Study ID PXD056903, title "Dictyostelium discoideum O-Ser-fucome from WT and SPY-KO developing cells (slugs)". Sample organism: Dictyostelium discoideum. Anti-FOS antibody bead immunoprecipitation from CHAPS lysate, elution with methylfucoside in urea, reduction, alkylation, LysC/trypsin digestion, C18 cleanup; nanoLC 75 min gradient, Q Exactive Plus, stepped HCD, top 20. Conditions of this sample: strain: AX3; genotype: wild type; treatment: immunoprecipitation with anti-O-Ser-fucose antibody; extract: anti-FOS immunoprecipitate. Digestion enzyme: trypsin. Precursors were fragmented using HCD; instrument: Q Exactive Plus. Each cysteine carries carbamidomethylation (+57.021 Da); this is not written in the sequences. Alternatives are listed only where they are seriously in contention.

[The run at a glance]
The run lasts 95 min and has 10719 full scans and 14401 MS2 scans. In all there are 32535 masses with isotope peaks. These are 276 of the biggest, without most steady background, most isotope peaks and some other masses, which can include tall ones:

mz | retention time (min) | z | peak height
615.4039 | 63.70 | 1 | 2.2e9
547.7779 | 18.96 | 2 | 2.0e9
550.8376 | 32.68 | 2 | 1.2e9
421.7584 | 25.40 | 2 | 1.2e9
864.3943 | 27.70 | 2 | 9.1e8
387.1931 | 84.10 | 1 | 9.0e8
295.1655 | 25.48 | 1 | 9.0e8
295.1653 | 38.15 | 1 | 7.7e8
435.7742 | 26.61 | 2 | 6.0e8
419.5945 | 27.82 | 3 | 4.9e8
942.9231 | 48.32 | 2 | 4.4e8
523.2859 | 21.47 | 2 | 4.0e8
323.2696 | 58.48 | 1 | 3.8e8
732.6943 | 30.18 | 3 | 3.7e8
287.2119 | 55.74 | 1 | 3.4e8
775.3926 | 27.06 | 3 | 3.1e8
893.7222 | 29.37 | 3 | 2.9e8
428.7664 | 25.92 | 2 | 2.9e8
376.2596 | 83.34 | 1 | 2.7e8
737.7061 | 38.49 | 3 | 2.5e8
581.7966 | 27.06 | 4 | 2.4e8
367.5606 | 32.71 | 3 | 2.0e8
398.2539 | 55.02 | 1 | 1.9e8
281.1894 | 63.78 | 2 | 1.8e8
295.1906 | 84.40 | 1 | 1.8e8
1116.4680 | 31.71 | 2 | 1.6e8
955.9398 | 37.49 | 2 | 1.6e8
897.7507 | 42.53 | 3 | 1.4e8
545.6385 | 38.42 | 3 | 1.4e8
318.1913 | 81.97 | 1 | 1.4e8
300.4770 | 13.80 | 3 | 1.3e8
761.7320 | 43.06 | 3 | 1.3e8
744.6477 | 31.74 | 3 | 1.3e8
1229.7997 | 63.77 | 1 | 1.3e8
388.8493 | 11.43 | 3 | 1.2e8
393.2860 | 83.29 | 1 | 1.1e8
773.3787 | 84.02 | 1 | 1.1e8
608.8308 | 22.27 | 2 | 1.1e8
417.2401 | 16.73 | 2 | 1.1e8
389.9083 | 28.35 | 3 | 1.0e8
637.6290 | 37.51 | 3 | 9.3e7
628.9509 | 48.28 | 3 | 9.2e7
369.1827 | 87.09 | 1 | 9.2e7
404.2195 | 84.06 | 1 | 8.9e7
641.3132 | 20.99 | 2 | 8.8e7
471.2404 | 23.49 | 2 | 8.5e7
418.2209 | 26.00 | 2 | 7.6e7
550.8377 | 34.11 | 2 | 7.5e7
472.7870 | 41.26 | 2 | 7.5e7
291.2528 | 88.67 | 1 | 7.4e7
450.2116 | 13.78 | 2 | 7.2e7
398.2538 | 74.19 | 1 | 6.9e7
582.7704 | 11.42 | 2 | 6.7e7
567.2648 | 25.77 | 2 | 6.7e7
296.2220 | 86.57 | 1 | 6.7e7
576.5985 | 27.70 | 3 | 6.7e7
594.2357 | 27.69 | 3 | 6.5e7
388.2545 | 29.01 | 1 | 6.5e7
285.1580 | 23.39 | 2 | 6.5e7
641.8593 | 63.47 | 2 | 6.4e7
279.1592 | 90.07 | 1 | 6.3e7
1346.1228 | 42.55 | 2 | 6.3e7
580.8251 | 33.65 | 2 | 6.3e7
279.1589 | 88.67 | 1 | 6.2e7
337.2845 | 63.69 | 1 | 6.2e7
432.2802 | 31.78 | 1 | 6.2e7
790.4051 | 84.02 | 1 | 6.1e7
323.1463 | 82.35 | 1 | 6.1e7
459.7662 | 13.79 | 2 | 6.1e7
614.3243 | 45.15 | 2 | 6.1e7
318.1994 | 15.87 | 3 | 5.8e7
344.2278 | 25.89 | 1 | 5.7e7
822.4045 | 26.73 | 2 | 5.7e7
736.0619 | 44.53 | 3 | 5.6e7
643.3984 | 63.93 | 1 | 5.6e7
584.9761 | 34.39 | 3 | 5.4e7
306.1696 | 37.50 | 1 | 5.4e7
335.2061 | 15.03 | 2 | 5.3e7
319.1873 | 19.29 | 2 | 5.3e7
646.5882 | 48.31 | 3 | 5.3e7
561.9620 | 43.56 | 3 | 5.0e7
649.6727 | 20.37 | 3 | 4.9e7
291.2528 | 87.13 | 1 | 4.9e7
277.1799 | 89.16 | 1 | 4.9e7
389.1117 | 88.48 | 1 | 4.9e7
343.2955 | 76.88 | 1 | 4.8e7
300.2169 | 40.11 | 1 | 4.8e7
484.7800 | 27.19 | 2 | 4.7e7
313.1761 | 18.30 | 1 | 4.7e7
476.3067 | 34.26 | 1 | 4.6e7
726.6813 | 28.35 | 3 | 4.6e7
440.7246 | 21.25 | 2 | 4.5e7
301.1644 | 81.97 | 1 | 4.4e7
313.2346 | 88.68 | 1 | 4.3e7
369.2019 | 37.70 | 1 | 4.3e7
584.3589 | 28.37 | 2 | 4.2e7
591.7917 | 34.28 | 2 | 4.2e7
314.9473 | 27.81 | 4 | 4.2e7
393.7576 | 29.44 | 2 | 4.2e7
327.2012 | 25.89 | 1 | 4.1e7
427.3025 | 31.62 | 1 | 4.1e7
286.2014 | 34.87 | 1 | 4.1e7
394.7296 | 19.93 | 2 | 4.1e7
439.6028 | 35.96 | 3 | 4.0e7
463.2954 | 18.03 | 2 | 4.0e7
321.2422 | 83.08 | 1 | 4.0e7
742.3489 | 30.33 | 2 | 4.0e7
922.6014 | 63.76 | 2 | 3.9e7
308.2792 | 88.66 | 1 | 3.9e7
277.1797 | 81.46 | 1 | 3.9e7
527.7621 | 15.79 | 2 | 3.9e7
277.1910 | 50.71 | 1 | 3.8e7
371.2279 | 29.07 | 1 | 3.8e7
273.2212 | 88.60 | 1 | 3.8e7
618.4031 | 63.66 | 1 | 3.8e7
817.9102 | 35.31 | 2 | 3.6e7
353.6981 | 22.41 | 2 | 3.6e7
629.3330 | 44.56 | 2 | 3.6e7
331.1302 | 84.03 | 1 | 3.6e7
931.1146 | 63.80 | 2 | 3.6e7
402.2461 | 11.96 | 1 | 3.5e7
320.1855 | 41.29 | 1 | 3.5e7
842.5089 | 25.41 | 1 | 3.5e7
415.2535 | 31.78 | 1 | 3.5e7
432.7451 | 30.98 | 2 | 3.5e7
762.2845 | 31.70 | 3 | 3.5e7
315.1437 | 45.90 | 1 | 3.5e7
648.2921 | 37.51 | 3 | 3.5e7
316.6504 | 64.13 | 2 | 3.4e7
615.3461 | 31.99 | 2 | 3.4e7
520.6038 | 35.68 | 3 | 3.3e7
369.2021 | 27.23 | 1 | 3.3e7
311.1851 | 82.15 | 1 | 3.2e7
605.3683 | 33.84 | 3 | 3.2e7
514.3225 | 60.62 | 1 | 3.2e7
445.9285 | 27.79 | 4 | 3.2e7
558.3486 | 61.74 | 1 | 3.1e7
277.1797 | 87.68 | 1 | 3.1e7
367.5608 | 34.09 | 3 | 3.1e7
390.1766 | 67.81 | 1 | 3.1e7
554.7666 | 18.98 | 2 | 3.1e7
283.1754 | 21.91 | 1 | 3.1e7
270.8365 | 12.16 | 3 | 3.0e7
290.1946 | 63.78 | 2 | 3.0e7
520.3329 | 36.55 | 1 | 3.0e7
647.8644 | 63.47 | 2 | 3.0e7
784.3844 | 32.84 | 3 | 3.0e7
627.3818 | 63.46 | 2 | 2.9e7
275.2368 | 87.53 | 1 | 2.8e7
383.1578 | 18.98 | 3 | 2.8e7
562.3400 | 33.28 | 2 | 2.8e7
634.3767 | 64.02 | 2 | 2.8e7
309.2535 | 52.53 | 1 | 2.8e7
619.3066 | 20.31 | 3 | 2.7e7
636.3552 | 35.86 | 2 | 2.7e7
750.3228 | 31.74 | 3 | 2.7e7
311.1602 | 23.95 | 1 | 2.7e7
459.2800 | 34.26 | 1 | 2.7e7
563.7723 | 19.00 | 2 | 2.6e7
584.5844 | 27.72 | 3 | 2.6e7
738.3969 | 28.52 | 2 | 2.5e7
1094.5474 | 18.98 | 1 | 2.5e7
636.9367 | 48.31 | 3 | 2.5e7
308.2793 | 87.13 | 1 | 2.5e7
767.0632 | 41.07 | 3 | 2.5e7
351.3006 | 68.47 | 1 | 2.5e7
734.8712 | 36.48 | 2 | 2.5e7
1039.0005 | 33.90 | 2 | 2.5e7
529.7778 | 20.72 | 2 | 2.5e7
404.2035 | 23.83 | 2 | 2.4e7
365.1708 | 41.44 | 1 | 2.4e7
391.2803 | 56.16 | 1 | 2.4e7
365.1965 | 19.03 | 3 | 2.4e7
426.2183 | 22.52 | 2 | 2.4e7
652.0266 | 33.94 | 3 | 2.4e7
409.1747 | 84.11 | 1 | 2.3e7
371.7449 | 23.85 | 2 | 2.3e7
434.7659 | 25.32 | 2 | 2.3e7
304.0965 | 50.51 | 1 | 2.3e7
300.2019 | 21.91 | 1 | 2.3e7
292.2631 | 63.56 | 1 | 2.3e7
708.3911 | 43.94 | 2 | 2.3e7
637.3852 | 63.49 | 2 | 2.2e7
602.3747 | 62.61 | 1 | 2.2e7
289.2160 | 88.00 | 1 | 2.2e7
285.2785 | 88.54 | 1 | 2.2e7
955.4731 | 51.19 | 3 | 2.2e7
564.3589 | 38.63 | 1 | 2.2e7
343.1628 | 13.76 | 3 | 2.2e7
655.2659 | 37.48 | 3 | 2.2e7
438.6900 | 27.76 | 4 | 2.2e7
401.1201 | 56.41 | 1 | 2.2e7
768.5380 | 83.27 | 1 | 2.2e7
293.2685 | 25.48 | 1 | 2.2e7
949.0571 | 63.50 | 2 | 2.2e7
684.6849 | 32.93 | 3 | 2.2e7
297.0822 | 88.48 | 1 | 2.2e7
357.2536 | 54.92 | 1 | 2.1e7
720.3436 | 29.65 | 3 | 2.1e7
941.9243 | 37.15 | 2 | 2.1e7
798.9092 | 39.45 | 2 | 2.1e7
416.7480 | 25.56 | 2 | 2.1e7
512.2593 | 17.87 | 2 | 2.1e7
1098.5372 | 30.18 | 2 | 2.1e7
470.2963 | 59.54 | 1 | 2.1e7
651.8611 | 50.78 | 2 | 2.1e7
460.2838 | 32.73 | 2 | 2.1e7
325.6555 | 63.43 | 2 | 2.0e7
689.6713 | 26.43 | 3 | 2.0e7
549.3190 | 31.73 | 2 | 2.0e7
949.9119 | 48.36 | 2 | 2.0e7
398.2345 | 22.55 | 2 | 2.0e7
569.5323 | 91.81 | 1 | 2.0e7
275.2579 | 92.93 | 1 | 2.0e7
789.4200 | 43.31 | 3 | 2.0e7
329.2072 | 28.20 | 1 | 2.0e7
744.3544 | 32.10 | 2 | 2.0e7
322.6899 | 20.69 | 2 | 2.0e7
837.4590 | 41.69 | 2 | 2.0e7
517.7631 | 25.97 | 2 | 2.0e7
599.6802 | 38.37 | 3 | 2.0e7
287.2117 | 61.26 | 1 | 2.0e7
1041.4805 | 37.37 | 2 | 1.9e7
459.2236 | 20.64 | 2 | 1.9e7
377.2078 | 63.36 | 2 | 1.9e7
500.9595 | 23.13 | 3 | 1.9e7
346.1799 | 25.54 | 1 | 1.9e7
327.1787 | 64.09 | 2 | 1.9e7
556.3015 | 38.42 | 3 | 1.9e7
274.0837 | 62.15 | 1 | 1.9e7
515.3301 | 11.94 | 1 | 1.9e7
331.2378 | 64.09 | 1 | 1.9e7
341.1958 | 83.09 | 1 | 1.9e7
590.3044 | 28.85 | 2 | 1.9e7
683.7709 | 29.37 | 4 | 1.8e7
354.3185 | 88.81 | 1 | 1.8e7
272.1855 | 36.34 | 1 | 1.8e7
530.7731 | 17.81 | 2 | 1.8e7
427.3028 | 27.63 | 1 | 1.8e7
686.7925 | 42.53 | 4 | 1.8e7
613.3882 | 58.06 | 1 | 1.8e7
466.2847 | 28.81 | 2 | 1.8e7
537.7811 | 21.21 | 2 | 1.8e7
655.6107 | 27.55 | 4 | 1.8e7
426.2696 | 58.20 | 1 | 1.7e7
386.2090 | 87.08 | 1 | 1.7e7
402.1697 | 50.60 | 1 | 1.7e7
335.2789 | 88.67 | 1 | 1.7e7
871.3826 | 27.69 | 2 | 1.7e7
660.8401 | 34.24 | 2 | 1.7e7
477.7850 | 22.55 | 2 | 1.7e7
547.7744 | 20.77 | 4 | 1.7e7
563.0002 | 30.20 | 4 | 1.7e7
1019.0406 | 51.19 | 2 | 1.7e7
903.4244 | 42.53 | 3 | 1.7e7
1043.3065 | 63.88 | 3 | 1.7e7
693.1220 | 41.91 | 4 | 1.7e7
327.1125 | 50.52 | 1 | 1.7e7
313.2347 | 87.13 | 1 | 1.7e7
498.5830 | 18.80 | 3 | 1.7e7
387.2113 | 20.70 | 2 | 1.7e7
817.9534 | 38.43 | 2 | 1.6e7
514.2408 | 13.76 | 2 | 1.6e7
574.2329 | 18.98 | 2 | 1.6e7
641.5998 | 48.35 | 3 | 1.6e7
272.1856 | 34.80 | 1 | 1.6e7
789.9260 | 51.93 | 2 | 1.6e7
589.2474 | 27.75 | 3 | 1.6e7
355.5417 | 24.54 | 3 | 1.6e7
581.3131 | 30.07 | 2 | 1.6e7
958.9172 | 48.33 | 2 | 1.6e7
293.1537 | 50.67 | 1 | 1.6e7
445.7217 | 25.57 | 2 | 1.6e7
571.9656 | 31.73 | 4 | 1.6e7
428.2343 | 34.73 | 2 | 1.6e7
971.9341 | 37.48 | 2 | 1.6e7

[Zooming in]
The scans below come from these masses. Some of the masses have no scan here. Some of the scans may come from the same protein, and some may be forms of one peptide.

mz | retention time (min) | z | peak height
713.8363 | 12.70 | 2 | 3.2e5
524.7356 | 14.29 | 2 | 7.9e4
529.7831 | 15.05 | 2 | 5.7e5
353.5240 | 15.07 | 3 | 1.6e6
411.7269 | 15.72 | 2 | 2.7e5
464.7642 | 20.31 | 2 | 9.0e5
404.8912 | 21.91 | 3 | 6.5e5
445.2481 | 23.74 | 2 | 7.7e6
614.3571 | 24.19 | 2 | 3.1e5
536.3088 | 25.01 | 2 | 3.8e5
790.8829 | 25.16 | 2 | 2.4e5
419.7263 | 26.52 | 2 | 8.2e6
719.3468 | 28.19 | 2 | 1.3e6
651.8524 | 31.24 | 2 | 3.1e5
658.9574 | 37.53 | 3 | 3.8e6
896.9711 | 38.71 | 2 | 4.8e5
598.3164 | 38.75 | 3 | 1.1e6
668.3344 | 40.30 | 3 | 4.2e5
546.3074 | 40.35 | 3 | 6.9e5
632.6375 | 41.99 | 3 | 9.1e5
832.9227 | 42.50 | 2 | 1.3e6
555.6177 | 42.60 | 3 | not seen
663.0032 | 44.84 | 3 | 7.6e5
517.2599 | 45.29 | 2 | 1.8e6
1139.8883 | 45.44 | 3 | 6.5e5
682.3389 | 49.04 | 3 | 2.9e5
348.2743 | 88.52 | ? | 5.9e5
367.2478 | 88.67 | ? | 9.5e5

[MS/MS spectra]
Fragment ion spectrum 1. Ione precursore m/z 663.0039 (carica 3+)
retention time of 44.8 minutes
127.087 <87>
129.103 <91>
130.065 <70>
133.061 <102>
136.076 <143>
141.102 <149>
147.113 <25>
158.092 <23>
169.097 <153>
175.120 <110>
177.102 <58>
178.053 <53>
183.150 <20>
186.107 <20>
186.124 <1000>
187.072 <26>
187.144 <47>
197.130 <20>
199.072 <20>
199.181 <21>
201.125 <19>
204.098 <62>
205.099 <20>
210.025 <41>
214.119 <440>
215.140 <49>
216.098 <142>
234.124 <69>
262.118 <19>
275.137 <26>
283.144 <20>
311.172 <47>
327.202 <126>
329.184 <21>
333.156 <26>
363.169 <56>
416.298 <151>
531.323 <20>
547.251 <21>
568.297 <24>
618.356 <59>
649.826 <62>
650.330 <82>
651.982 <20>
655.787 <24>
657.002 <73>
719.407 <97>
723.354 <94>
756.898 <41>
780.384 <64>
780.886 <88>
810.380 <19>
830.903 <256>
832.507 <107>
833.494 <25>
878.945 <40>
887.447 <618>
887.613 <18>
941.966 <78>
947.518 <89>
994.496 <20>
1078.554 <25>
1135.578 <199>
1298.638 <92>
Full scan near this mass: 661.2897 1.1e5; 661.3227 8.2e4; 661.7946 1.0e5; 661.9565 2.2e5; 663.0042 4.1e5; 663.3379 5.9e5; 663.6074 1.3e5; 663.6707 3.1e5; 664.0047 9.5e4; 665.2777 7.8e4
Interpretation: NVLTNFYGMDLTSDKLR, confident, 99%
Source protein: Small ribosomal subunit protein eS1 (rps3a, Q54ZW5)
Ion assignments: 175.120: y1 | 416.298: y3 | 531.323: y4 | 618.356: y5 | 719.407: y6 | 947.518: y8 | 1078.554: y9 | 1135.578: y10 | 568.297: y10^2 | 1298.638: y11 | 649.826: y11^2 | 723.354: y12^2 | 780.384: y13^2 | 830.903: y14^2 | 887.447: y15^2 | 214.119: b2 | 327.202: b3 | 158.092: y1-17 | 878.945: y15-17^2 | 186.124: a2 | 657.002: parent-18^3 | 187.144: int(LT-28) | 197.130: int(LT-18) | 215.140: int(LT) | 216.098: int(TN) | 234.124: int(NF-28) | 262.118: int(NF) | 311.172: int(LTN-18) | 329.184: int(LTN) | 363.169: int(TNF) | 136.076: imm(Y) | 650.330: y11^2 M+1 | 780.886: y13^2 M+1

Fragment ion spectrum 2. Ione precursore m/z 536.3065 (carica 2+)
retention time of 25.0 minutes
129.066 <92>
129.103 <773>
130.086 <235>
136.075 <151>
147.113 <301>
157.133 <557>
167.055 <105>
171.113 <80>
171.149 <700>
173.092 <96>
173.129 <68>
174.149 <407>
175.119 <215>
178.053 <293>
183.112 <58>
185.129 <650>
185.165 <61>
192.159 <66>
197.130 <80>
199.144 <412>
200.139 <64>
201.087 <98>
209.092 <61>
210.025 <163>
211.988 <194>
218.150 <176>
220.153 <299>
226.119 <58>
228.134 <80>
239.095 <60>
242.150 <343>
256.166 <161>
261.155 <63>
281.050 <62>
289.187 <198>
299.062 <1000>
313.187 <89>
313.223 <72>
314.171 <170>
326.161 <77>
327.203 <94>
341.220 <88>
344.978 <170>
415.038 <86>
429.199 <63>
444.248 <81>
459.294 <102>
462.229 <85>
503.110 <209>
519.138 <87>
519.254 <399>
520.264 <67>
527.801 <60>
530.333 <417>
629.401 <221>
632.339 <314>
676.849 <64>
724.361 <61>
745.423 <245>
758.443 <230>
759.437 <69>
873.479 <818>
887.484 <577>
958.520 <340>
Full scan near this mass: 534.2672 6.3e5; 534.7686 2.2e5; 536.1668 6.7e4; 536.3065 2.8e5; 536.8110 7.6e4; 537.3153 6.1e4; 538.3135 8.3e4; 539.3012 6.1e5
Interpretation: IAEEVAAVAAK, confident, 99%
Source protein: Elongation factor 1 beta central acidic region eukaryote domain-containing protein (DDB_G0270864, Q55E22)
Ion assignments: 147.113: y1 | 218.150: y2 | 289.187: y3 | 459.294: y5 | 530.333: y6 | 629.401: y7 | 758.443: y8 | 887.484: y9 | 444.248: y9^2 | 958.520: y10 | 185.129: b2 | 314.171: b3 | 129.103: y1-18 | 130.086: y1-17 | 200.139: y2-18 | 157.133: a2 | 527.801: parent-17^2 | 242.150: int(VAA) | 313.187: int(AAVA) | 341.220: int(VAAV) | 429.199: int(AEEV)

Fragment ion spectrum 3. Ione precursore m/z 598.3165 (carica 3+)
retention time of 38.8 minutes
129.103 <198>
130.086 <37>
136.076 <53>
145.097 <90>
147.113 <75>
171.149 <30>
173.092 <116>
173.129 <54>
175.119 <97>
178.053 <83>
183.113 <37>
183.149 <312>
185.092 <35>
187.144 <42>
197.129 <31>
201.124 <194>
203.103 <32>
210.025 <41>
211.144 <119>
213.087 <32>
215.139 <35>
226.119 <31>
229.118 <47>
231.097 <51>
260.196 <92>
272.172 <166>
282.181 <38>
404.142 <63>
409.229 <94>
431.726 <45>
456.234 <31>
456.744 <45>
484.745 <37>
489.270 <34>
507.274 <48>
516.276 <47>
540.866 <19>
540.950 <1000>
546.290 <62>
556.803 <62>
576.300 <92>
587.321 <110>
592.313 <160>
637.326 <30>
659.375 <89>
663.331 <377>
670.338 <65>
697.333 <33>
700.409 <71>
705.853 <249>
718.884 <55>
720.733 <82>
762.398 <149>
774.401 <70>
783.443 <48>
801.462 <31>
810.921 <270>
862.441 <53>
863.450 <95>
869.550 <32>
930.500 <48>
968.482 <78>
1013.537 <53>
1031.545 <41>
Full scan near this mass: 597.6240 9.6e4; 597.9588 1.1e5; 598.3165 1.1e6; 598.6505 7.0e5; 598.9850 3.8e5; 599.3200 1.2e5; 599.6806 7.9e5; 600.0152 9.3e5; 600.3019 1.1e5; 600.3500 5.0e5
Interpretation: KMVDILTETVSSNDLK, confident, 99%
Source protein: Small ribosomal subunit protein eS1 (rps3a, Q54ZW5)
Ion assignments: 147.113: y1 | 260.196: y2 | 489.270: y4 | 576.300: y5 | 663.331: y6 | 762.398: y7 | 863.450: y8 | 587.321: b5 | 700.409: b6 | 801.462: b7 | 930.500: b8 | 1031.545: b9 | 516.276: b9^2 | 129.103: y1-18 | 130.086: y1-17 | 456.234: b4-18 | 783.443: b7-18 | 456.744: b8-18^2 | 1013.537: b9-18 | 507.274: b9-18^2 | 556.803: b10-18^2 | 592.313: parent-18^3 | 404.142: int(SSND)

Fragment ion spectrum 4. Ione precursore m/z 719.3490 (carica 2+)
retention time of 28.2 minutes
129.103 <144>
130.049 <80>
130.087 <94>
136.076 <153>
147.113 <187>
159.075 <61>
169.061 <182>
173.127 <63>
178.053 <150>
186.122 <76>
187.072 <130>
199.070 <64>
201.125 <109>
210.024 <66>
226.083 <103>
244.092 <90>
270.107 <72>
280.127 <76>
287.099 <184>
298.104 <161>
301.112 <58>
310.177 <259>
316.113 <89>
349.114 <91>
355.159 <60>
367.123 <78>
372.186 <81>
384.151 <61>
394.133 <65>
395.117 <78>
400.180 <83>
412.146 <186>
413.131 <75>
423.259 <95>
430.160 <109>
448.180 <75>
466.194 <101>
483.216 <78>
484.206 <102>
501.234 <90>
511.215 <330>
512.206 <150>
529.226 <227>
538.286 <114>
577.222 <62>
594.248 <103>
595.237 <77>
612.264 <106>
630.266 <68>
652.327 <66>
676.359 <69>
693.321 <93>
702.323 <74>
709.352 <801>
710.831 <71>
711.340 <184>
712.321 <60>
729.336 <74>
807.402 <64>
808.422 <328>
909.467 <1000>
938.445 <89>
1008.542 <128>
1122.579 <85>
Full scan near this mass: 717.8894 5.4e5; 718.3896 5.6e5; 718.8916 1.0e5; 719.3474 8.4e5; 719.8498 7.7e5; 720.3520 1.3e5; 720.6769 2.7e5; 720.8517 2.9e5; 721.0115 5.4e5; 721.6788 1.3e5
Interpretation: EGENVTVGNDLYK, confident, 99%
Source protein: Dihydrolipoyllysine-residue succinyltransferase component of 2-oxoglutarate dehydrogenase complex, mitochondrial (odhB, Q869Y7)
Ion assignments: 147.113: y1 | 310.177: y2 | 423.259: y3 | 538.286: y4 | 652.327: y5 | 709.352: y6 | 808.422: y7 | 909.467: y8 | 1008.542: y9 | 1122.579: y10 | 187.072: b2 | 316.113: b3 | 430.160: b4 | 529.226: b5 | 630.266: b6 | 729.336: b7 | 129.103: y1-18 | 130.087: y1-17 | 169.061: b2-18 | 298.104: b3-18 | 412.146: b4-18 | 413.131: b4-17 | 511.215: b5-18 | 512.206: b5-17 | 612.264: b6-18 | 711.340: b7-18 | 712.321: b7-17 | 159.075: a2 | 501.234: a5 | 710.831: parent-17^2 | 173.127: int(VT-28) | 201.125: int(VT) | 226.083: int(EN-18) | 244.092: int(EN) | 287.099: int(GND) | 301.112: int(GEN) | 372.186: int(TVGN) | 400.180: int(GENV) | 136.076: imm(Y)

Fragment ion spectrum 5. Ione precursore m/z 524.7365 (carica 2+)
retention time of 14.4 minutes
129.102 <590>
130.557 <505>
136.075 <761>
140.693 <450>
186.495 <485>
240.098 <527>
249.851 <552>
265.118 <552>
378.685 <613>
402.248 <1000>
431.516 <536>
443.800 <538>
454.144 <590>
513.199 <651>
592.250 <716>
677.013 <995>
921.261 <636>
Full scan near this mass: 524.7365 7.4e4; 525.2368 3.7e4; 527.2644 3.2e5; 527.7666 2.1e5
Interpretation: none found

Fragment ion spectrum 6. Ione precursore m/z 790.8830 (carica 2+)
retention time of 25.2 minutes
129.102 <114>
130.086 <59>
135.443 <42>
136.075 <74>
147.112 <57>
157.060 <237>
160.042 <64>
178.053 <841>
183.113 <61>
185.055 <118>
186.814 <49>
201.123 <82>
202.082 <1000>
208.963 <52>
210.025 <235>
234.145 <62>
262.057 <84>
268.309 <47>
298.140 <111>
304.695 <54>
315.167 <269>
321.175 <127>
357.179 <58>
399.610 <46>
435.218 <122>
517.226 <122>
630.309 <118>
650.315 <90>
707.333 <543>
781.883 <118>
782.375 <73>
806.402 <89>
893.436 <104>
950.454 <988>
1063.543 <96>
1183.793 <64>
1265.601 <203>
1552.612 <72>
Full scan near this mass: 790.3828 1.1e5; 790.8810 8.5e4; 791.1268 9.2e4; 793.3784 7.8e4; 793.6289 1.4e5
Interpretation: SNLSDIGSVGSQNSSK via the M+1 peak, confident, 99%
Source protein: Uncharacterized protein (DDB_G0286133, Q54M88)
Ion assignments: 147.112: y1 | 234.145: y2 | 321.175: y3 | 435.218: y4 | 650.315: y6 | 707.333: y7 | 806.402: y8 | 893.436: y9 | 950.454: y10 | 1063.543: y11 | 1265.601: y13 | 202.082: b2 | 315.167: b3 | 517.226: b5 | 630.309: b6 | 129.102: y1-18 | 130.086: y1-17 | 185.055: b2-17 | 298.140: b3-17 | 183.113: int(LS-18) | 201.123: int(LS)

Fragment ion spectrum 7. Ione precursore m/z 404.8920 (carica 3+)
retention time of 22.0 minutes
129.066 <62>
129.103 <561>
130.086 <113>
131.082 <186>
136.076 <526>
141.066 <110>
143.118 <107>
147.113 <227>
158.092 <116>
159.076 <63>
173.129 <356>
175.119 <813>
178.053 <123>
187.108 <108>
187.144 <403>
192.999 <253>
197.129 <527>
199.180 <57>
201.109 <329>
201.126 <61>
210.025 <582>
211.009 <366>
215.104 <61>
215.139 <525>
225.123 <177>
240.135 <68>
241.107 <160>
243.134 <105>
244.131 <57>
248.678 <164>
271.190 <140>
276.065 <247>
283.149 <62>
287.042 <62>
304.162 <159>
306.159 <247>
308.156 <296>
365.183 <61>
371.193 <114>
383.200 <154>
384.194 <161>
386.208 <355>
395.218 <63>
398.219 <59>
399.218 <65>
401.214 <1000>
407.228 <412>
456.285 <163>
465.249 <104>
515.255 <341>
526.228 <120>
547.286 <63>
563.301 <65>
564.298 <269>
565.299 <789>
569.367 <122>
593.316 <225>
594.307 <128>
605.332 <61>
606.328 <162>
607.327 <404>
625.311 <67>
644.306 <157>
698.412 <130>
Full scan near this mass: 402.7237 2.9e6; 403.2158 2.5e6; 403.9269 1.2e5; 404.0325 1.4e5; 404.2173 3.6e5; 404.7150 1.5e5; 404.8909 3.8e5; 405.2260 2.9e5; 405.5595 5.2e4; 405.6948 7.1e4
Interpretation: IKDVLENPER, confident, 99%
Source protein: Dihydrolipoyllysine-residue succinyltransferase component of 2-oxoglutarate dehydrogenase complex, mitochondrial (odhB, Q869Y7)
Ion assignments: 175.119: y1 | 304.162: y2 | 401.214: y3 | 201.109: y3^2 | 515.255: y4 | 644.306: y5 | 456.285: b4 | 569.367: b5 | 698.412: b6 | 158.092: y1-17 | 383.200: y3-18 | 384.194: y3-17 | 398.219: b7-17^2 | 399.218: parent-17^3

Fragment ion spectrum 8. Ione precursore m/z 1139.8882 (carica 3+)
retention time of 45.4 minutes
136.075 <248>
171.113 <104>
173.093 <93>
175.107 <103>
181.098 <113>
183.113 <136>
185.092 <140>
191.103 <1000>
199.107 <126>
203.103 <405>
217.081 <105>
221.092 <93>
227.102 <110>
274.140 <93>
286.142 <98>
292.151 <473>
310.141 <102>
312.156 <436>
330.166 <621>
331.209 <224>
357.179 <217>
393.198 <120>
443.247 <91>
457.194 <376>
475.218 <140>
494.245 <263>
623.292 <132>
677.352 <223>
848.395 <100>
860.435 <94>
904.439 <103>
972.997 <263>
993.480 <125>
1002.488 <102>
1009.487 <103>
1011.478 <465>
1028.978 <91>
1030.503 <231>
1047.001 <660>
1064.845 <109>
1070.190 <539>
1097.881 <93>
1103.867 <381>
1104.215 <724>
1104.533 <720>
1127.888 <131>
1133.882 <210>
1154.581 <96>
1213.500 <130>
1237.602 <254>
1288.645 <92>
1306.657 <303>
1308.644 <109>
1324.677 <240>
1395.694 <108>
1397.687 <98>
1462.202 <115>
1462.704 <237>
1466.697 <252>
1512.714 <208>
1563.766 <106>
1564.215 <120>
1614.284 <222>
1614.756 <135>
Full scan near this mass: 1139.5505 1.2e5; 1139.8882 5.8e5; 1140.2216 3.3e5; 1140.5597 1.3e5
Interpretation: LSELYASSATSTIAPTEEVGTAVERTEETTTTA via the M+1 peak, fairly confident, 90%
Source protein: Small ribosomal subunit protein eS1 (rps3a, Q54ZW5)
Ion assignments: 191.103: y2 | 292.151: y3 | 393.198: y4 | 494.245: y5 | 623.292: y6 | 1009.487: y9 | 1237.602: y11 | 1308.644: y12 | 1466.697: y14 | 1011.478: y19^2 | 1047.001: y20^2 | 330.166: b3 | 443.247: b4 | 677.352: b6 | 1324.677: b13 | 1395.694: b14 | 1397.687: b27^2 | 1462.202: b28^2 | 1512.714: b29^2 | 173.093: y2-18 | 274.140: y3-18 | 1002.488: y19-18^2 | 183.113: b2-18 | 312.156: b3-18 | 904.439: b9-18 | 1306.657: b13-18 | 1133.882: parent-17^3 | 171.113: int(AV) | 175.107: int(TT-28) | 181.098: int(PT-18) | 185.092: int(TT-18) | 199.107: int(PT) | 203.103: int(TT) | 217.081: int(SE) | 286.142: int(EVG) | 457.194: int(PTEE) | 136.075: imm(Y) | 1462.704: b28^2 M+1

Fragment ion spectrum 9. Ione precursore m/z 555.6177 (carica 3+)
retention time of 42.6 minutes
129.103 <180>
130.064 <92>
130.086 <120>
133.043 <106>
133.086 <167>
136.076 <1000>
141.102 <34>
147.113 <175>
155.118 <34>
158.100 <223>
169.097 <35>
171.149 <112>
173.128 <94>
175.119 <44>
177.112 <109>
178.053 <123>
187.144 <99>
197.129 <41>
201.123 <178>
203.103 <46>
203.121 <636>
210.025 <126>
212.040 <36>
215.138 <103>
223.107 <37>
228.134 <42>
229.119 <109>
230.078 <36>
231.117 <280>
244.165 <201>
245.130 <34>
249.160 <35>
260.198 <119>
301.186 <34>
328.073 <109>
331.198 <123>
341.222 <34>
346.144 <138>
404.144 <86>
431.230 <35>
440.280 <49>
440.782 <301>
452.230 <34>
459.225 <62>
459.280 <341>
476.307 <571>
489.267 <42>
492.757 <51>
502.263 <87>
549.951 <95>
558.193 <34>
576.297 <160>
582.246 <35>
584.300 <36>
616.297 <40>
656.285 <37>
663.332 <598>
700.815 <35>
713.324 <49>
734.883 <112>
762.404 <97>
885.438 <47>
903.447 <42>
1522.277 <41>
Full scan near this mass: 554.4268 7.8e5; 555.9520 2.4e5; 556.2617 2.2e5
Compared with scan 3, the neutral mass is about 128.10 Da lighter. Recurring here: scan 3's y1, y2, y4, y5, y6 and y7. Moved by the same mass: scan 3's b5 to 459.225 (b4 here), b9 to 903.447 (b8 here).
Interpretation: MVDILTETVSSNDLK, confident, 99%
Source protein: Small ribosomal subunit protein eS1 (rps3a, Q54ZW5)
Ion assignments: 147.113: y1 | 260.198: y2 | 489.267: y4 | 576.297: y5 | 663.332: y6 | 762.404: y7 | 231.117: b2 | 346.144: b3 | 459.225: b4 | 903.447: b8 | 129.103: y1-18 | 130.086: y1-17 | 885.438: b8-18 | 203.121: a2 | 431.230: a4 | 404.144: int(SSND)

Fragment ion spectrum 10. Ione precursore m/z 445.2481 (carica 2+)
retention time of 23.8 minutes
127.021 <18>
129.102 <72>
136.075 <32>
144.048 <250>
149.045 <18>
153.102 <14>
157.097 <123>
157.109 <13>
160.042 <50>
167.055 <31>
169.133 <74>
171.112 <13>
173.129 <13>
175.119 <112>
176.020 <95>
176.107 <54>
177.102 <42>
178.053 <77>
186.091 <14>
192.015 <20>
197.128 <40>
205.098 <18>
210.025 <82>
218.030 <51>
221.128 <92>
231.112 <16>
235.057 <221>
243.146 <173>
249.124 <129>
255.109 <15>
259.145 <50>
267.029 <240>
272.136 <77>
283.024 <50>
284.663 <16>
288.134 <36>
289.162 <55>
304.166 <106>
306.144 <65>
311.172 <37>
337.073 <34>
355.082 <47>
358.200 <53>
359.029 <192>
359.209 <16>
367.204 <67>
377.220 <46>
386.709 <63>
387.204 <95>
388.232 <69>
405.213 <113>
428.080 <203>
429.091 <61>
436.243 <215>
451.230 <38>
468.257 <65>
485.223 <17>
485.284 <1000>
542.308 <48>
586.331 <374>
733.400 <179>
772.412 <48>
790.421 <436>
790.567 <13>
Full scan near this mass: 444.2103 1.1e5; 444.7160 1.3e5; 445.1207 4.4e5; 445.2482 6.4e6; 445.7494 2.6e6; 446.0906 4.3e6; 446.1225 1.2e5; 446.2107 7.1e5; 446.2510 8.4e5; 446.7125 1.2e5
Interpretation: VGFTPVNR, confident, 99%
Source protein: Small ribosomal subunit protein eS1 (rps3a, Q54ZW5)
Ion assignments: 175.119: y1 | 289.162: y2 | 388.232: y3 | 485.284: y4 | 243.146: y4^2 | 586.331: y5 | 733.400: y6 | 367.204: y6^2 | 790.421: y7 | 157.097: b2 | 304.166: b3 | 405.213: b4 | 157.109: y1-18 | 272.136: y2-17 | 468.257: y4-17 | 284.663: y5-18^2 | 358.200: y6-18^2 | 772.412: y7-18 | 386.709: y7-18^2 | 387.204: b4-18 | 129.102: a2 | 377.220: a4 | 436.243: parent-18^2 | 169.133: int(PV-28) | 177.102: int(GF-28) | 197.128: int(PV) | 205.098: int(GF) | 221.128: int(FT-28) | 231.112: int(FT-18) | 249.124: int(FT) | 288.134: int(GFT-18) | 306.144: int(GFT) | 311.172: int(PVN)

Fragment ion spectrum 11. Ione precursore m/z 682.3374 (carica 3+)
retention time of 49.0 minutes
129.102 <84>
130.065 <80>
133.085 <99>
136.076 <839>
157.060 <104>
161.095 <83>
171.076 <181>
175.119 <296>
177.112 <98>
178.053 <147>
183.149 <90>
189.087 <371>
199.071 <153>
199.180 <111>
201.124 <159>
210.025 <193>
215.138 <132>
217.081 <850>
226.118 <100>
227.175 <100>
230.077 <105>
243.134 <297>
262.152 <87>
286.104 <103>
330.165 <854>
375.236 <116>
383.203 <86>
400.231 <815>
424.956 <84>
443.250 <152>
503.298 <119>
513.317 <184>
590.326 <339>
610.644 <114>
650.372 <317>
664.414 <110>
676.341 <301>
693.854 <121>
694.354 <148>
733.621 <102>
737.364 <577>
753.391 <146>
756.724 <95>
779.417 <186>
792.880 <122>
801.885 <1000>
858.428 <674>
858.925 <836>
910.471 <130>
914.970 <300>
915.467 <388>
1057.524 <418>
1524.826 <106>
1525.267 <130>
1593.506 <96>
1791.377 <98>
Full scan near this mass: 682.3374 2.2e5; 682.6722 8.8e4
Interpretation: TDILESSELFMEHLPQR, confident, 99%
Source protein: Uncharacterized protein (DDB_G0286133, Q54M88)
Ion assignments: 175.119: y1 | 400.231: y3 | 513.317: y4 | 650.372: y5 | 779.417: y6 | 910.471: y7 | 1057.524: y8 | 693.854: y11^2 | 737.364: y12^2 | 801.885: y13^2 | 858.428: y14^2 | 914.970: y15^2 | 217.081: b2 | 330.165: b3 | 443.250: b4 | 383.203: y3-17 | 792.880: y13-18^2 | 199.071: b2-18 | 189.087: a2 | 676.341: parent-18^3 | 199.180: int(IL-28) | 215.138: int(LE-28) | 226.118: int(PQ) | 227.175: int(IL) | 243.134: int(LE) | 694.354: y11^2 M+1 | 858.925: y14^2 M+1 | 915.467: y15^2 M+1

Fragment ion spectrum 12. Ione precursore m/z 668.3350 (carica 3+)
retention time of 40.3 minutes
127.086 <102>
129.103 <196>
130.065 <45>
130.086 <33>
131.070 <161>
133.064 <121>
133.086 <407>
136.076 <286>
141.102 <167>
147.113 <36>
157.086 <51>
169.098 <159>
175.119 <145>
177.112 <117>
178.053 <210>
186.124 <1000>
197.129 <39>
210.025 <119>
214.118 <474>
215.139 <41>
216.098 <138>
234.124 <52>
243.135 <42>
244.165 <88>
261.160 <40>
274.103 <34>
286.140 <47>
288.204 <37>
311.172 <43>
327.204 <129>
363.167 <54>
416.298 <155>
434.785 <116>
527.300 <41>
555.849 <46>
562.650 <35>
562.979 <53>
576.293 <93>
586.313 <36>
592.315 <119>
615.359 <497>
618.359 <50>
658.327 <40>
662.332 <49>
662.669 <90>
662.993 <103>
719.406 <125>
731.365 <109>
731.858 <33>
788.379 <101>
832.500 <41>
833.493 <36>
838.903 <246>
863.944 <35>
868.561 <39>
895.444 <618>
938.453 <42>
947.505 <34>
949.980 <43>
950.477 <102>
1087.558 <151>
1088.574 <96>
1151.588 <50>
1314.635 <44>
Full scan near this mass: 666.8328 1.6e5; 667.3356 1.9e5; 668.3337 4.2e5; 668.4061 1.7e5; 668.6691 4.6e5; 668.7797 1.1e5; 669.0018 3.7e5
Relative to scan 1, this peptide measures about 15.99 Da heavier. Shared peaks include that scan's b2, b3, y1, y3, y5, y6 and y8. Moved by the same mass, divided by the ion's charge: scan 1's y10 to 1151.588, y10^2 to 576.293, y11 to 1314.635, y12^2 to 731.365, y13^2 to 788.379.
Interpretation: NVLTNFYGM(ox)DLTSDKLR, confident, 99%
Source protein: Small ribosomal subunit protein eS1 (rps3a, Q54ZW5)
Ion assignments: 175.119: y1 | 288.204: y2 | 416.298: y3 | 618.359: y5 | 719.406: y6 | 832.500: y7 | 947.505: y8 | 1151.588: y10 | 576.293: y10^2 | 1314.635: y11 | 731.365: y12^2 | 788.379: y13^2 | 838.903: y14^2 | 895.444: y15^2 | 214.118: b2 | 327.204: b3 | 186.124: a2 | 662.332: parent-18^3 | 662.669: parent-17^3 | 197.129: int(LT-18) | 215.139: int(LT) | 216.098: int(TN) | 363.167: int(TNF) | 136.076: imm(Y)

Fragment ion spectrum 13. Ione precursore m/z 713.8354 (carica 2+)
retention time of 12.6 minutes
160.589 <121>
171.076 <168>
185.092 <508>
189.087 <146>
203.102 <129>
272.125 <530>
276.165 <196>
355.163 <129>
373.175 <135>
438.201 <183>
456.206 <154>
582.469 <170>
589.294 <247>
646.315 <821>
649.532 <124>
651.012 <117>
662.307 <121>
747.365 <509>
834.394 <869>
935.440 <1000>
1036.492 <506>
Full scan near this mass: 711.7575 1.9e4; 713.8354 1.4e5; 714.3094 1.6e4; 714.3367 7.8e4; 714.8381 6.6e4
Interpretation: STTTTTSTGPSETR, confident, 99%
Source protein: Dihydrolipoyllysine-residue succinyltransferase component of 2-oxoglutarate dehydrogenase complex, mitochondrial (odhB, Q869Y7)
Ion assignments: 276.165: y2 | 589.294: y5 | 646.315: y6 | 747.365: y7 | 834.394: y8 | 1036.492: y10 | 189.087: b2 | 935.440: b10 | 171.076: b2-18 | 272.125: b3-18 | 373.175: b4-18 | 185.092: int(PS) | 203.102: int(TT)

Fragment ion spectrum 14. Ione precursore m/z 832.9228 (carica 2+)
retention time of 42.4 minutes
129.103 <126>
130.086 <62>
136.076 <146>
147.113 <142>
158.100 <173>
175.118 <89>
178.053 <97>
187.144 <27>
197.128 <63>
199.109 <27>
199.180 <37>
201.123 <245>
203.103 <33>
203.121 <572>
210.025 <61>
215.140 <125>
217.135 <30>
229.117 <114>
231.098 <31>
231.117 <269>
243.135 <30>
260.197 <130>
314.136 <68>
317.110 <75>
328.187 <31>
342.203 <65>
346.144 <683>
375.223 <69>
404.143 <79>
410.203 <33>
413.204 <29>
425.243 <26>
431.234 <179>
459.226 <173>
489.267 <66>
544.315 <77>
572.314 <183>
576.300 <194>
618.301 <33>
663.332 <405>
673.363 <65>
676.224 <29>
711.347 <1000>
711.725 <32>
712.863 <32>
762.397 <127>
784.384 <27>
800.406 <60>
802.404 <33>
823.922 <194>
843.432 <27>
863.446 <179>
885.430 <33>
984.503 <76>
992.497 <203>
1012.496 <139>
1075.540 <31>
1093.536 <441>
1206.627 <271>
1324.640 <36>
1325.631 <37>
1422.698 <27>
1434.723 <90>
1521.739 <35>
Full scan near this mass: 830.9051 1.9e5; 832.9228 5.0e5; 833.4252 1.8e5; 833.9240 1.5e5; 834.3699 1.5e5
Same neutral mass as scan 9, in a different charge state and at about the same time. Shared peaks include that scan's b3, b4, y1, y2, y4, y5, y6 and y7.
Interpretation: MVDILTETVSSNDLK, confident, 99%
Source protein: Small ribosomal subunit protein eS1 (rps3a, Q54ZW5)
Ion assignments: 147.113: y1 | 260.197: y2 | 375.223: y3 | 489.267: y4 | 576.300: y5 | 663.332: y6 | 762.397: y7 | 863.446: y8 | 992.497: y9 | 1093.536: y10 | 1206.627: y11 | 1434.723: y13 | 231.117: b2 | 346.144: b3 | 459.226: b4 | 572.314: b5 | 673.363: b6 | 802.404: b7 | 129.103: y1-18 | 130.086: y1-17 | 1075.540: y10-18 | 784.384: b7-18 | 885.430: b8-18 | 984.503: b9-18 | 203.121: a2 | 431.234: a4 | 544.315: a5 | 823.922: parent-18^2 | 187.144: int(LT-28) | 197.128: int(LT-18) | 201.123: int(TV) | 203.103: int(TE-28) | 215.140: int(LT) | 229.117: int(DI) | 231.098: int(TE) | 317.110: int(SND) | 328.187: int(VDI) | 342.203: int(DIL) | 404.143: int(SSND)

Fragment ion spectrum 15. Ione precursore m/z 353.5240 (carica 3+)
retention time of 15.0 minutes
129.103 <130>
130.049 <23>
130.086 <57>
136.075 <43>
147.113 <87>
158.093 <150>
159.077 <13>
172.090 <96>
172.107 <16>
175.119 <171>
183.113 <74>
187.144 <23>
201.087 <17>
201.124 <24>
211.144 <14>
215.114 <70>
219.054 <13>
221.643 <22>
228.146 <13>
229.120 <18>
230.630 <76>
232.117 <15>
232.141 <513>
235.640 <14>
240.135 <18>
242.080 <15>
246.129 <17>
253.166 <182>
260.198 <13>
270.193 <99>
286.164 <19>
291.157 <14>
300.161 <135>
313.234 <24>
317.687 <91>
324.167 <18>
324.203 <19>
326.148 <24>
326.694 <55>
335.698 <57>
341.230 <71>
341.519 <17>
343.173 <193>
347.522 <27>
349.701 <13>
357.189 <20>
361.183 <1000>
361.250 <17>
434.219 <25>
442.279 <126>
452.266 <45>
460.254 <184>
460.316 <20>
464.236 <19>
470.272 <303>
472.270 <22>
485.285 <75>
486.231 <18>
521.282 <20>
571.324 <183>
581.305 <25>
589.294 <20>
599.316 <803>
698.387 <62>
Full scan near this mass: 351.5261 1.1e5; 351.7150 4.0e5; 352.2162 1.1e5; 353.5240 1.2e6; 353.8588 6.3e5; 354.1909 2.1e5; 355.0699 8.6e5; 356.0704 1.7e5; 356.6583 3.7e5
Interpretation: LRAEEVEGR, confident, 99%
Source protein: Small ribosomal subunit protein eS1 (rps3a, Q54ZW5)
Ion assignments: 175.119: y1 | 232.141: y2 | 361.183: y3 | 460.254: y4 | 230.630: y4^2 | 589.294: y5 | 270.193: b2 | 341.230: b3 | 470.272: b4 | 235.640: b4^2 | 599.316: b5 | 300.161: b5^2 | 698.387: b6 | 158.093: y1-17 | 215.114: y2-17 | 343.173: y3-18 | 172.090: y3-18^2 | 464.236: y8-18^2 | 253.166: b2-17 | 324.203: b3-17 | 452.266: b4-18 | 581.305: b5-18 | 291.157: b5-18^2 | 434.219: b8-17^2 | 313.234: a3 | 442.279: a4 | 571.324: a5 | 347.522: parent-18^3 | 201.087: int(AE) | 201.124: int(EV-28) | 228.146: int(RA) | 229.120: int(EV) | 357.189: int(RAE) | 486.231: int(RAEE)

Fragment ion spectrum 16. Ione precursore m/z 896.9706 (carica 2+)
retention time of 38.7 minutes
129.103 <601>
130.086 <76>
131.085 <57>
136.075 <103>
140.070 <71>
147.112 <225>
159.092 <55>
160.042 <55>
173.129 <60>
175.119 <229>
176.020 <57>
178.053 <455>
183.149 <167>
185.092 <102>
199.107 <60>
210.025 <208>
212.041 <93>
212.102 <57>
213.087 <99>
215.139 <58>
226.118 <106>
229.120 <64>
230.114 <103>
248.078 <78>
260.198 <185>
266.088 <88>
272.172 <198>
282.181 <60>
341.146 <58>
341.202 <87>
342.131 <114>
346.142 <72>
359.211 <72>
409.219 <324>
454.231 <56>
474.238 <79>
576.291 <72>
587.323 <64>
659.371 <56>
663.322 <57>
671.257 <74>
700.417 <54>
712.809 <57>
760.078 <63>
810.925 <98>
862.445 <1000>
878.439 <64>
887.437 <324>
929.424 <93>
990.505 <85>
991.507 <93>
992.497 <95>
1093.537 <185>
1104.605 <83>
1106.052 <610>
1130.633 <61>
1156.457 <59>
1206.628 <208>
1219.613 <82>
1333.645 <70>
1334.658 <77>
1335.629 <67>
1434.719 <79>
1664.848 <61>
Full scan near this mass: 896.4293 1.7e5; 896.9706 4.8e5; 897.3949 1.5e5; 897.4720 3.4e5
Same neutral mass as scan 3, in a different charge state and at about the same time. Shared peaks include scan 3's b5, b6, y1, y2, y5 and y6.
Interpretation: KMVDILTETVSSNDLK, confident, 99%
Source protein: Small ribosomal subunit protein eS1 (rps3a, Q54ZW5)
Ion assignments: 147.112: y1 | 260.198: y2 | 576.291: y5 | 663.322: y6 | 992.497: y9 | 1093.537: y10 | 1206.628: y11 | 1434.719: y13 | 1664.848: y15 | 359.211: b3 | 474.238: b4 | 587.323: b5 | 700.417: b6 | 1130.633: b10 | 129.103: y1-18 | 130.086: y1-17 | 341.202: b3-18

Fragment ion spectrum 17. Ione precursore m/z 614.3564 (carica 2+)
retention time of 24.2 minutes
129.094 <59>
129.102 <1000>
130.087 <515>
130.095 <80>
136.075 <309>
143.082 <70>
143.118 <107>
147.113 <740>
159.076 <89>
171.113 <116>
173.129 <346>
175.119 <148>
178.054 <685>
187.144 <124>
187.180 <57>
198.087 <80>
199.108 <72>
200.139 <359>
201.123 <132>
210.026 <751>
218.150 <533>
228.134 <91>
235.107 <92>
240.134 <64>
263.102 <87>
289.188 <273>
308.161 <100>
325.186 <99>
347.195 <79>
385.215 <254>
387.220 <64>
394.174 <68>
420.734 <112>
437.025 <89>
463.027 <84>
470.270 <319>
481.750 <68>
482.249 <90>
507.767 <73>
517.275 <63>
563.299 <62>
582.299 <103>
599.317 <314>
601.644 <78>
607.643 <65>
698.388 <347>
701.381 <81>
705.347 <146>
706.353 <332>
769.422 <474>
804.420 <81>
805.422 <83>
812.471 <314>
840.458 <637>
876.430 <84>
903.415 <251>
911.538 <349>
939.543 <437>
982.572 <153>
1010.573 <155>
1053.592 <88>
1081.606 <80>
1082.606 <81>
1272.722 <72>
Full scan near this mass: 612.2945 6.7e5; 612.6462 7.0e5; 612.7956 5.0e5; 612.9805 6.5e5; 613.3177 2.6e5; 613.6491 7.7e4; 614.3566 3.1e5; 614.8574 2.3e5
Relative to scan 2, the neutral mass is about 156.10 Da heavier. Recurring here: scan 2's y1, y2 and y3. Moved by the same mass: that scan's b3 to 470.270 (b4 here).
Interpretation: RIAEEVAAVAAK, confident, 99%
Source protein: Elongation factor 1 beta central acidic region eukaryote domain-containing protein (DDB_G0270864, Q55E22)
Ion assignments: 147.113: y1 | 218.150: y2 | 289.188: y3 | 470.270: b4 | 599.317: b5 | 698.388: b6 | 769.422: b7 | 385.215: b7^2 | 840.458: b8 | 420.734: b8^2 | 1010.573: b10 | 1081.606: b11 | 129.102: y1-18 | 130.087: y1-17 | 200.139: y2-18 | 201.123: y2-17 | 1053.592: y11-18 | 812.471: a8 | 982.572: a10 | 143.082: int(AA) | 143.118: int(VA-28) | 171.113: int(VA) | 1082.606: b11 M+1

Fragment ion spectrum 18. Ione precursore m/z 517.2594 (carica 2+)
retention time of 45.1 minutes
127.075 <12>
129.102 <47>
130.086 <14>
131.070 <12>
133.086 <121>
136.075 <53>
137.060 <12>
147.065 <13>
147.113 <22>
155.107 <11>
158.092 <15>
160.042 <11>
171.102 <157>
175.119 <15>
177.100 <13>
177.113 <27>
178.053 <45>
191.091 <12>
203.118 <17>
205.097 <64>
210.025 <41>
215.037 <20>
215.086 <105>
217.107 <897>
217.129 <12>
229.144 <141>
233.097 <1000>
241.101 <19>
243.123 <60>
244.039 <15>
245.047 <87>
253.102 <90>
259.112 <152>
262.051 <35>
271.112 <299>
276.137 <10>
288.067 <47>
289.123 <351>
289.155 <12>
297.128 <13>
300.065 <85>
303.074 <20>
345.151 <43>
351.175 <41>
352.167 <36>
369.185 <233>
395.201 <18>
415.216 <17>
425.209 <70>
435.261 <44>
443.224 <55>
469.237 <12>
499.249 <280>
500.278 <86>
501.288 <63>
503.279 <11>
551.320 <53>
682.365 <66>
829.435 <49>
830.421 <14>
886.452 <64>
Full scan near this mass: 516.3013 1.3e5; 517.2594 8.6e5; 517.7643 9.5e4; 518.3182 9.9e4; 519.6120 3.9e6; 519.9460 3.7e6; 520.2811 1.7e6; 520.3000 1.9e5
Interpretation: FGFMSAFVK, fairly confident, 90%
Source protein: Dihydrolipoyllysine-residue succinyltransferase component of 2-oxoglutarate dehydrogenase complex, mitochondrial (odhB, Q869Y7)
Ion assignments: 147.113: y1 | 551.320: y5 | 682.365: y6 | 829.435: y7 | 415.216: y7^2 | 886.452: y8 | 205.097: b2 | 352.167: b3 | 129.102: y1-18 | 130.086: y1-17 | 177.100: a2

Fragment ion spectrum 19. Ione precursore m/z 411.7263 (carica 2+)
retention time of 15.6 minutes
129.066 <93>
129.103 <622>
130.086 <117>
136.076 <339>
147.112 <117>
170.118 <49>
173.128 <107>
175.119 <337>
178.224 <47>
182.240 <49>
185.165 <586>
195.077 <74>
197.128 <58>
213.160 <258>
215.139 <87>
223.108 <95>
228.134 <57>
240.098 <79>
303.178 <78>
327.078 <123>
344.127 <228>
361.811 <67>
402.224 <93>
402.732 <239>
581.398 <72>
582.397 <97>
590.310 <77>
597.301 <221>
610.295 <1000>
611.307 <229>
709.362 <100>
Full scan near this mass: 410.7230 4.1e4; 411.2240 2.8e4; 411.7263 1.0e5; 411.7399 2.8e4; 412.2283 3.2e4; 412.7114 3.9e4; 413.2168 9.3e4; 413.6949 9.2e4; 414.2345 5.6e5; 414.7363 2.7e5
Interpretation: IVYSGQR, fairly confident, 90%
Source protein: Transmembrane emp24 domain-containing protein A (empA, Q769F9)
Ion assignments: 175.119: y1 | 303.178: y2 | 610.295: y5 | 709.362: y6 | 213.160: b2 | 185.165: a2 | 136.076: imm(Y)

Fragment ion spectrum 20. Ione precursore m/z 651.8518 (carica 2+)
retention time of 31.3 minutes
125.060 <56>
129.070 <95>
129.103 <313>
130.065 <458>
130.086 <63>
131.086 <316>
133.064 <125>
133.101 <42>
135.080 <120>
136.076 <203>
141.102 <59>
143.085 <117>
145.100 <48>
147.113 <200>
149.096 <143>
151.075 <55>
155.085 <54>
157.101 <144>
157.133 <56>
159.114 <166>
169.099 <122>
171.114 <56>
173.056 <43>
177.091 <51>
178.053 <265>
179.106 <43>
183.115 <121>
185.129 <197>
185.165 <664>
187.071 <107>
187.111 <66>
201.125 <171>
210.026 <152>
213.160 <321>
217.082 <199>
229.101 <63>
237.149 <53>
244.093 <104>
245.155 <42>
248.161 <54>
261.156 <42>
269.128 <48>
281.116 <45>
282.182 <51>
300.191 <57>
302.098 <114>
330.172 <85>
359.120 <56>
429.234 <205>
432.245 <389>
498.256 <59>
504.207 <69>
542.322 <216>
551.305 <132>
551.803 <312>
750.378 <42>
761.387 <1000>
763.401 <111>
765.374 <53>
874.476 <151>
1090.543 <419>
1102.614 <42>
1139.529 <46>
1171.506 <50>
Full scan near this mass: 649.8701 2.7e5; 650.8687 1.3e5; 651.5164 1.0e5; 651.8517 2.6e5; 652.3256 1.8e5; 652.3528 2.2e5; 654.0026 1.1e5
Interpretation: VISELPMTPSTK, confident, 99%
Source protein: Uncharacterized protein (DDB_G0286133, Q54M88)
Ion assignments: 147.113: y1 | 248.161: y2 | 432.245: y4 | 761.387: y7 | 874.476: y8 | 1090.543: y10 | 213.160: b2 | 300.191: b3 | 429.234: b4 | 542.322: b5 | 129.103: y1-18 | 130.086: y1-17 | 282.182: b3-18 | 185.165: a2

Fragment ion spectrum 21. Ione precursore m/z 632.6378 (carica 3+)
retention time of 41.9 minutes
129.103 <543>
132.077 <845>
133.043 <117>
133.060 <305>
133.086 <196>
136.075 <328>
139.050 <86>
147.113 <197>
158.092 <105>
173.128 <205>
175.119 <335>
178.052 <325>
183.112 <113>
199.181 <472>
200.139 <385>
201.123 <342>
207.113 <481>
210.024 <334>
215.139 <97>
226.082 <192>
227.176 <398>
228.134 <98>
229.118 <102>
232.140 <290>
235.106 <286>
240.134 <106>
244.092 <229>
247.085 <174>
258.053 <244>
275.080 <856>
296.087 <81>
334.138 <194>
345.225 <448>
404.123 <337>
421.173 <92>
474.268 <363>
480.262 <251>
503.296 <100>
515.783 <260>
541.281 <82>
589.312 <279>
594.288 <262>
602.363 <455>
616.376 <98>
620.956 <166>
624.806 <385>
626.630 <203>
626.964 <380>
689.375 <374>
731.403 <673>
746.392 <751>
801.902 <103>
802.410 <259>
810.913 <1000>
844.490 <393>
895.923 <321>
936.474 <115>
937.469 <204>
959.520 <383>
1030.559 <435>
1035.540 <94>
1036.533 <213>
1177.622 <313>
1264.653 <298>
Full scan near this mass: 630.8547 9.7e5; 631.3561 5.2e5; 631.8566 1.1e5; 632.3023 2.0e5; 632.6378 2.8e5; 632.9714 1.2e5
Interpretation: NCENLSFADIEKEIGR via the M+1 peak, confident, 99%
Source protein: Dihydrolipoyllysine-residue succinyltransferase component of 2-oxoglutarate dehydrogenase complex, mitochondrial (odhB, Q869Y7)
Ion assignments: 175.119: y1 | 232.140: y2 | 345.225: y3 | 474.268: y4 | 602.363: y5 | 731.403: y6 | 844.490: y7 | 959.520: y8 | 480.262: y8^2 | 1030.559: y9 | 515.783: y9^2 | 1177.622: y10 | 589.312: y10^2 | 1264.653: y11 | 689.375: y12^2 | 746.392: y13^2 | 810.913: y14^2 | 594.288: y15^3 | 275.080: b2 | 404.123: b3 | 158.092: y1-17 | 801.902: y14-18^2 | 802.410: y14-17^2 | 258.053: b2-17 | 247.085: a2 | 626.630: parent-17^3 | 173.128: int(LS-28) | 183.112: int(LS-18) | 200.139: int(NL-28) | 201.123: int(LS) | 207.113: int(SF-28) | 226.082: int(EN-18) | 228.134: int(NL) | 229.118: int(DI) | 235.106: int(SF) | 244.092: int(EN) | 334.138: int(FAD) | 421.173: int(SFAD) | 133.043: imm(C(cam)) | 626.964: parent-17^3 M+1

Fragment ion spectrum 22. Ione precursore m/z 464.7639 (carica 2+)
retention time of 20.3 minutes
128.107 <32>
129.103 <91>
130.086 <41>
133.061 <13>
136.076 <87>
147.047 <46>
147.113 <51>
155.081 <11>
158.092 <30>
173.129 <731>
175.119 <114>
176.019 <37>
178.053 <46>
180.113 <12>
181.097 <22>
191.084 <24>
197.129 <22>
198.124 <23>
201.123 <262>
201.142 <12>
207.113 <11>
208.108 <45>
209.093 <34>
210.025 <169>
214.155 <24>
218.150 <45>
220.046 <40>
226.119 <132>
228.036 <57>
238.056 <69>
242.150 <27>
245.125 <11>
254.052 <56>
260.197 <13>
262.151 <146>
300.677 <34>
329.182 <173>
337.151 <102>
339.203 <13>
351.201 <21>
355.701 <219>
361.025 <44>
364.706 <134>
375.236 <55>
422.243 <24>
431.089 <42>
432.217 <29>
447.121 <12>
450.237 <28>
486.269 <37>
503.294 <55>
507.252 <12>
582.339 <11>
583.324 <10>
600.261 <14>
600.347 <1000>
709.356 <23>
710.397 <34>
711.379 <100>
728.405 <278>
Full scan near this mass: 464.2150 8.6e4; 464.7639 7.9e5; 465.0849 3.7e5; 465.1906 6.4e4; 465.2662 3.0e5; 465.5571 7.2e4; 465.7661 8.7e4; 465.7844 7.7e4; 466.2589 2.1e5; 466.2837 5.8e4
Interpretation: SIQPQISR, confident, 99%
Source protein: Uncharacterized protein (DDB_G0286133, Q54M88)
Ion assignments: 175.119: y1 | 262.151: y2 | 375.236: y3 | 503.294: y4 | 600.347: y5 | 300.677: y5^2 | 728.405: y6 | 364.706: y6^2 | 201.123: b2 | 329.182: b3 | 158.092: y1-17 | 245.125: y2-17 | 486.269: y4-17 | 582.339: y5-18 | 583.324: y5-17 | 710.397: y6-18 | 711.379: y6-17 | 355.701: y6-18^2 | 173.129: a2 | 198.124: int(QP-28) | 214.155: int(IQ-28) | 226.119: int(QP) | 242.150: int(IQ) | 339.203: int(IQP)

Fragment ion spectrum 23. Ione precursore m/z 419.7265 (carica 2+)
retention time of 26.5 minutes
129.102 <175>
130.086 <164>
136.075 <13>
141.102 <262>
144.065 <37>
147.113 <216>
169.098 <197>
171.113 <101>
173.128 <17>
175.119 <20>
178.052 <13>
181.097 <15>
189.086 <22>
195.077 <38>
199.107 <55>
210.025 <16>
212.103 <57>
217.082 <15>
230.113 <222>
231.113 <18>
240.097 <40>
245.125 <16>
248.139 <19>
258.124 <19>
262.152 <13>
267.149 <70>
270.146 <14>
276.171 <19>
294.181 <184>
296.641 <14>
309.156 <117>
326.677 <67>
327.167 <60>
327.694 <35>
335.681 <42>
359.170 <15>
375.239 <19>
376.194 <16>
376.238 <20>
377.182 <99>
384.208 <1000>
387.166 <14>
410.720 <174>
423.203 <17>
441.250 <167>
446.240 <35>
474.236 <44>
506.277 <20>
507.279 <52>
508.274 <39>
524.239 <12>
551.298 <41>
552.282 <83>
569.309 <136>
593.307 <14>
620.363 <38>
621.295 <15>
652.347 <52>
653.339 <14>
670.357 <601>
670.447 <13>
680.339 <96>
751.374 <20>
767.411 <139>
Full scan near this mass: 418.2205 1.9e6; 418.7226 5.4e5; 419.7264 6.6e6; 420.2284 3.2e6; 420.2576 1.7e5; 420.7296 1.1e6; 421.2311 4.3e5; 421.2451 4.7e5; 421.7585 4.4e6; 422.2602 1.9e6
Interpretation: APTQFFK, confident, 99%
Source protein: Small ribosomal subunit protein eS1 (rps3a, Q54ZW5)
Ion assignments: 147.113: y1 | 294.181: y2 | 441.250: y3 | 569.309: y4 | 670.357: y5 | 335.681: y5^2 | 767.411: y6 | 384.208: y6^2 | 169.098: b2 | 270.146: b3 | 129.102: y1-18 | 130.086: y1-17 | 276.171: y2-18 | 551.298: y4-18 | 552.282: y4-17 | 652.347: y5-18 | 326.677: y5-18^2 | 327.167: y5-17^2 | 141.102: a2 | 410.720: parent-18^2 | 171.113: int(PT-28) | 181.097: int(PT-18) | 199.107: int(PT) | 212.103: int(TQ-18) | 230.113: int(TQ) | 359.170: int(TQF-18) | 377.182: int(TQF) | 423.203: int(QFF) | 474.236: int(PTQF)

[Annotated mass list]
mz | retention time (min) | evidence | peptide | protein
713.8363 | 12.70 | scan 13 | STTTTTSTGPSETR | odhB
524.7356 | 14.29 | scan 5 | unlabelled | -
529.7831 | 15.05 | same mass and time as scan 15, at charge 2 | LRAEEVEGR | rps3a
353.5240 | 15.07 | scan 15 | LRAEEVEGR | rps3a
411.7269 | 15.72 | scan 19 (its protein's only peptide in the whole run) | IVYSGQR | empA (rests on one peptide)
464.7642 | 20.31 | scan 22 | SIQPQISR | Uncharacterized protein (Q54M88)
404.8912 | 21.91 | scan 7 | IKDVLENPER | odhB
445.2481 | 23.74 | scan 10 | VGFTPVNR | rps3a
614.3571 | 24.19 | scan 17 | RIAEEVAAVAAK | Elongation factor 1 beta central acidic region eukaryote domain-containing protein (Q55E22)
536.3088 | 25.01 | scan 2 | IAEEVAAVAAK | Elongation factor 1 beta central acidic region eukaryote domain-containing protein (Q55E22)
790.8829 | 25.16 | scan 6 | SNLSDIGSVGSQNSSK via the M+1 peak | Uncharacterized protein (Q54M88)
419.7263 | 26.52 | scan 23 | APTQFFK | rps3a
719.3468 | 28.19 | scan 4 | EGENVTVGNDLYK | odhB
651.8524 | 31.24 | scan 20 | VISELPMTPSTK | Uncharacterized protein (Q54M88)
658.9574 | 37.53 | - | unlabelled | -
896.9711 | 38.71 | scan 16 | KMVDILTETVSSNDLK | rps3a
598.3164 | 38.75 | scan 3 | KMVDILTETVSSNDLK | rps3a
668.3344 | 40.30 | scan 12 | NVLTNFYGM(ox)DLTSDKLR | rps3a
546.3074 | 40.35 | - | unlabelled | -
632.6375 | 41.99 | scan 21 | NCENLSFADIEKEIGR via the M+1 peak | odhB
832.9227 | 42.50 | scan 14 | MVDILTETVSSNDLK | rps3a
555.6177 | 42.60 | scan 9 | MVDILTETVSSNDLK | rps3a
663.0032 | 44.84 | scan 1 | NVLTNFYGMDLTSDKLR | rps3a
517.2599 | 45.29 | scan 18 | FGFMSAFVK | odhB
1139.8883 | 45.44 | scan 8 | LSELYASSATSTIAPTEEVGTAVERTEETTTTA via the M+1 peak | rps3a
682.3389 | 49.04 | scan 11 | TDILESSELFMEHLPQR | Uncharacterized protein (Q54M88)
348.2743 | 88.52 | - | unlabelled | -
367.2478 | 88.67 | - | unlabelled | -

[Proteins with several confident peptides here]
- Scans 1, 3, 8, 9, 10, 12, 14, 15, 16 and 23: 7 peptides of Small ribosomal subunit protein eS1 (rps3a, Q54ZW5). These scans cover residues 29-35, 42-49, 85-110, 166-181 and 241-273 of its 273 residues.
- Scans 2 and 17: 2 peptides of Elongation factor 1 beta central acidic region eukaryote domain-containing protein (DDB_G0270864, Q55E22). These scans cover residues 762-773 of its 963 residues.
- Scans 4, 7, 13, 18 and 21: 5 peptides of Dihydrolipoyllysine-residue succinyltransferase component of 2-oxoglutarate dehydrogenase complex, mitochondrial (odhB, Q869Y7). These scans cover residues 134-146, 199-212, 266-274, 320-335 and 425-434 of its 439 residues.
- Scans 6, 11, 20 and 22: 4 peptides of Uncharacterized protein (DDB_G0286133, Q54M88). These scans cover residues 30-37, 50-65, 228-244 and 250-261 of its 331 residues.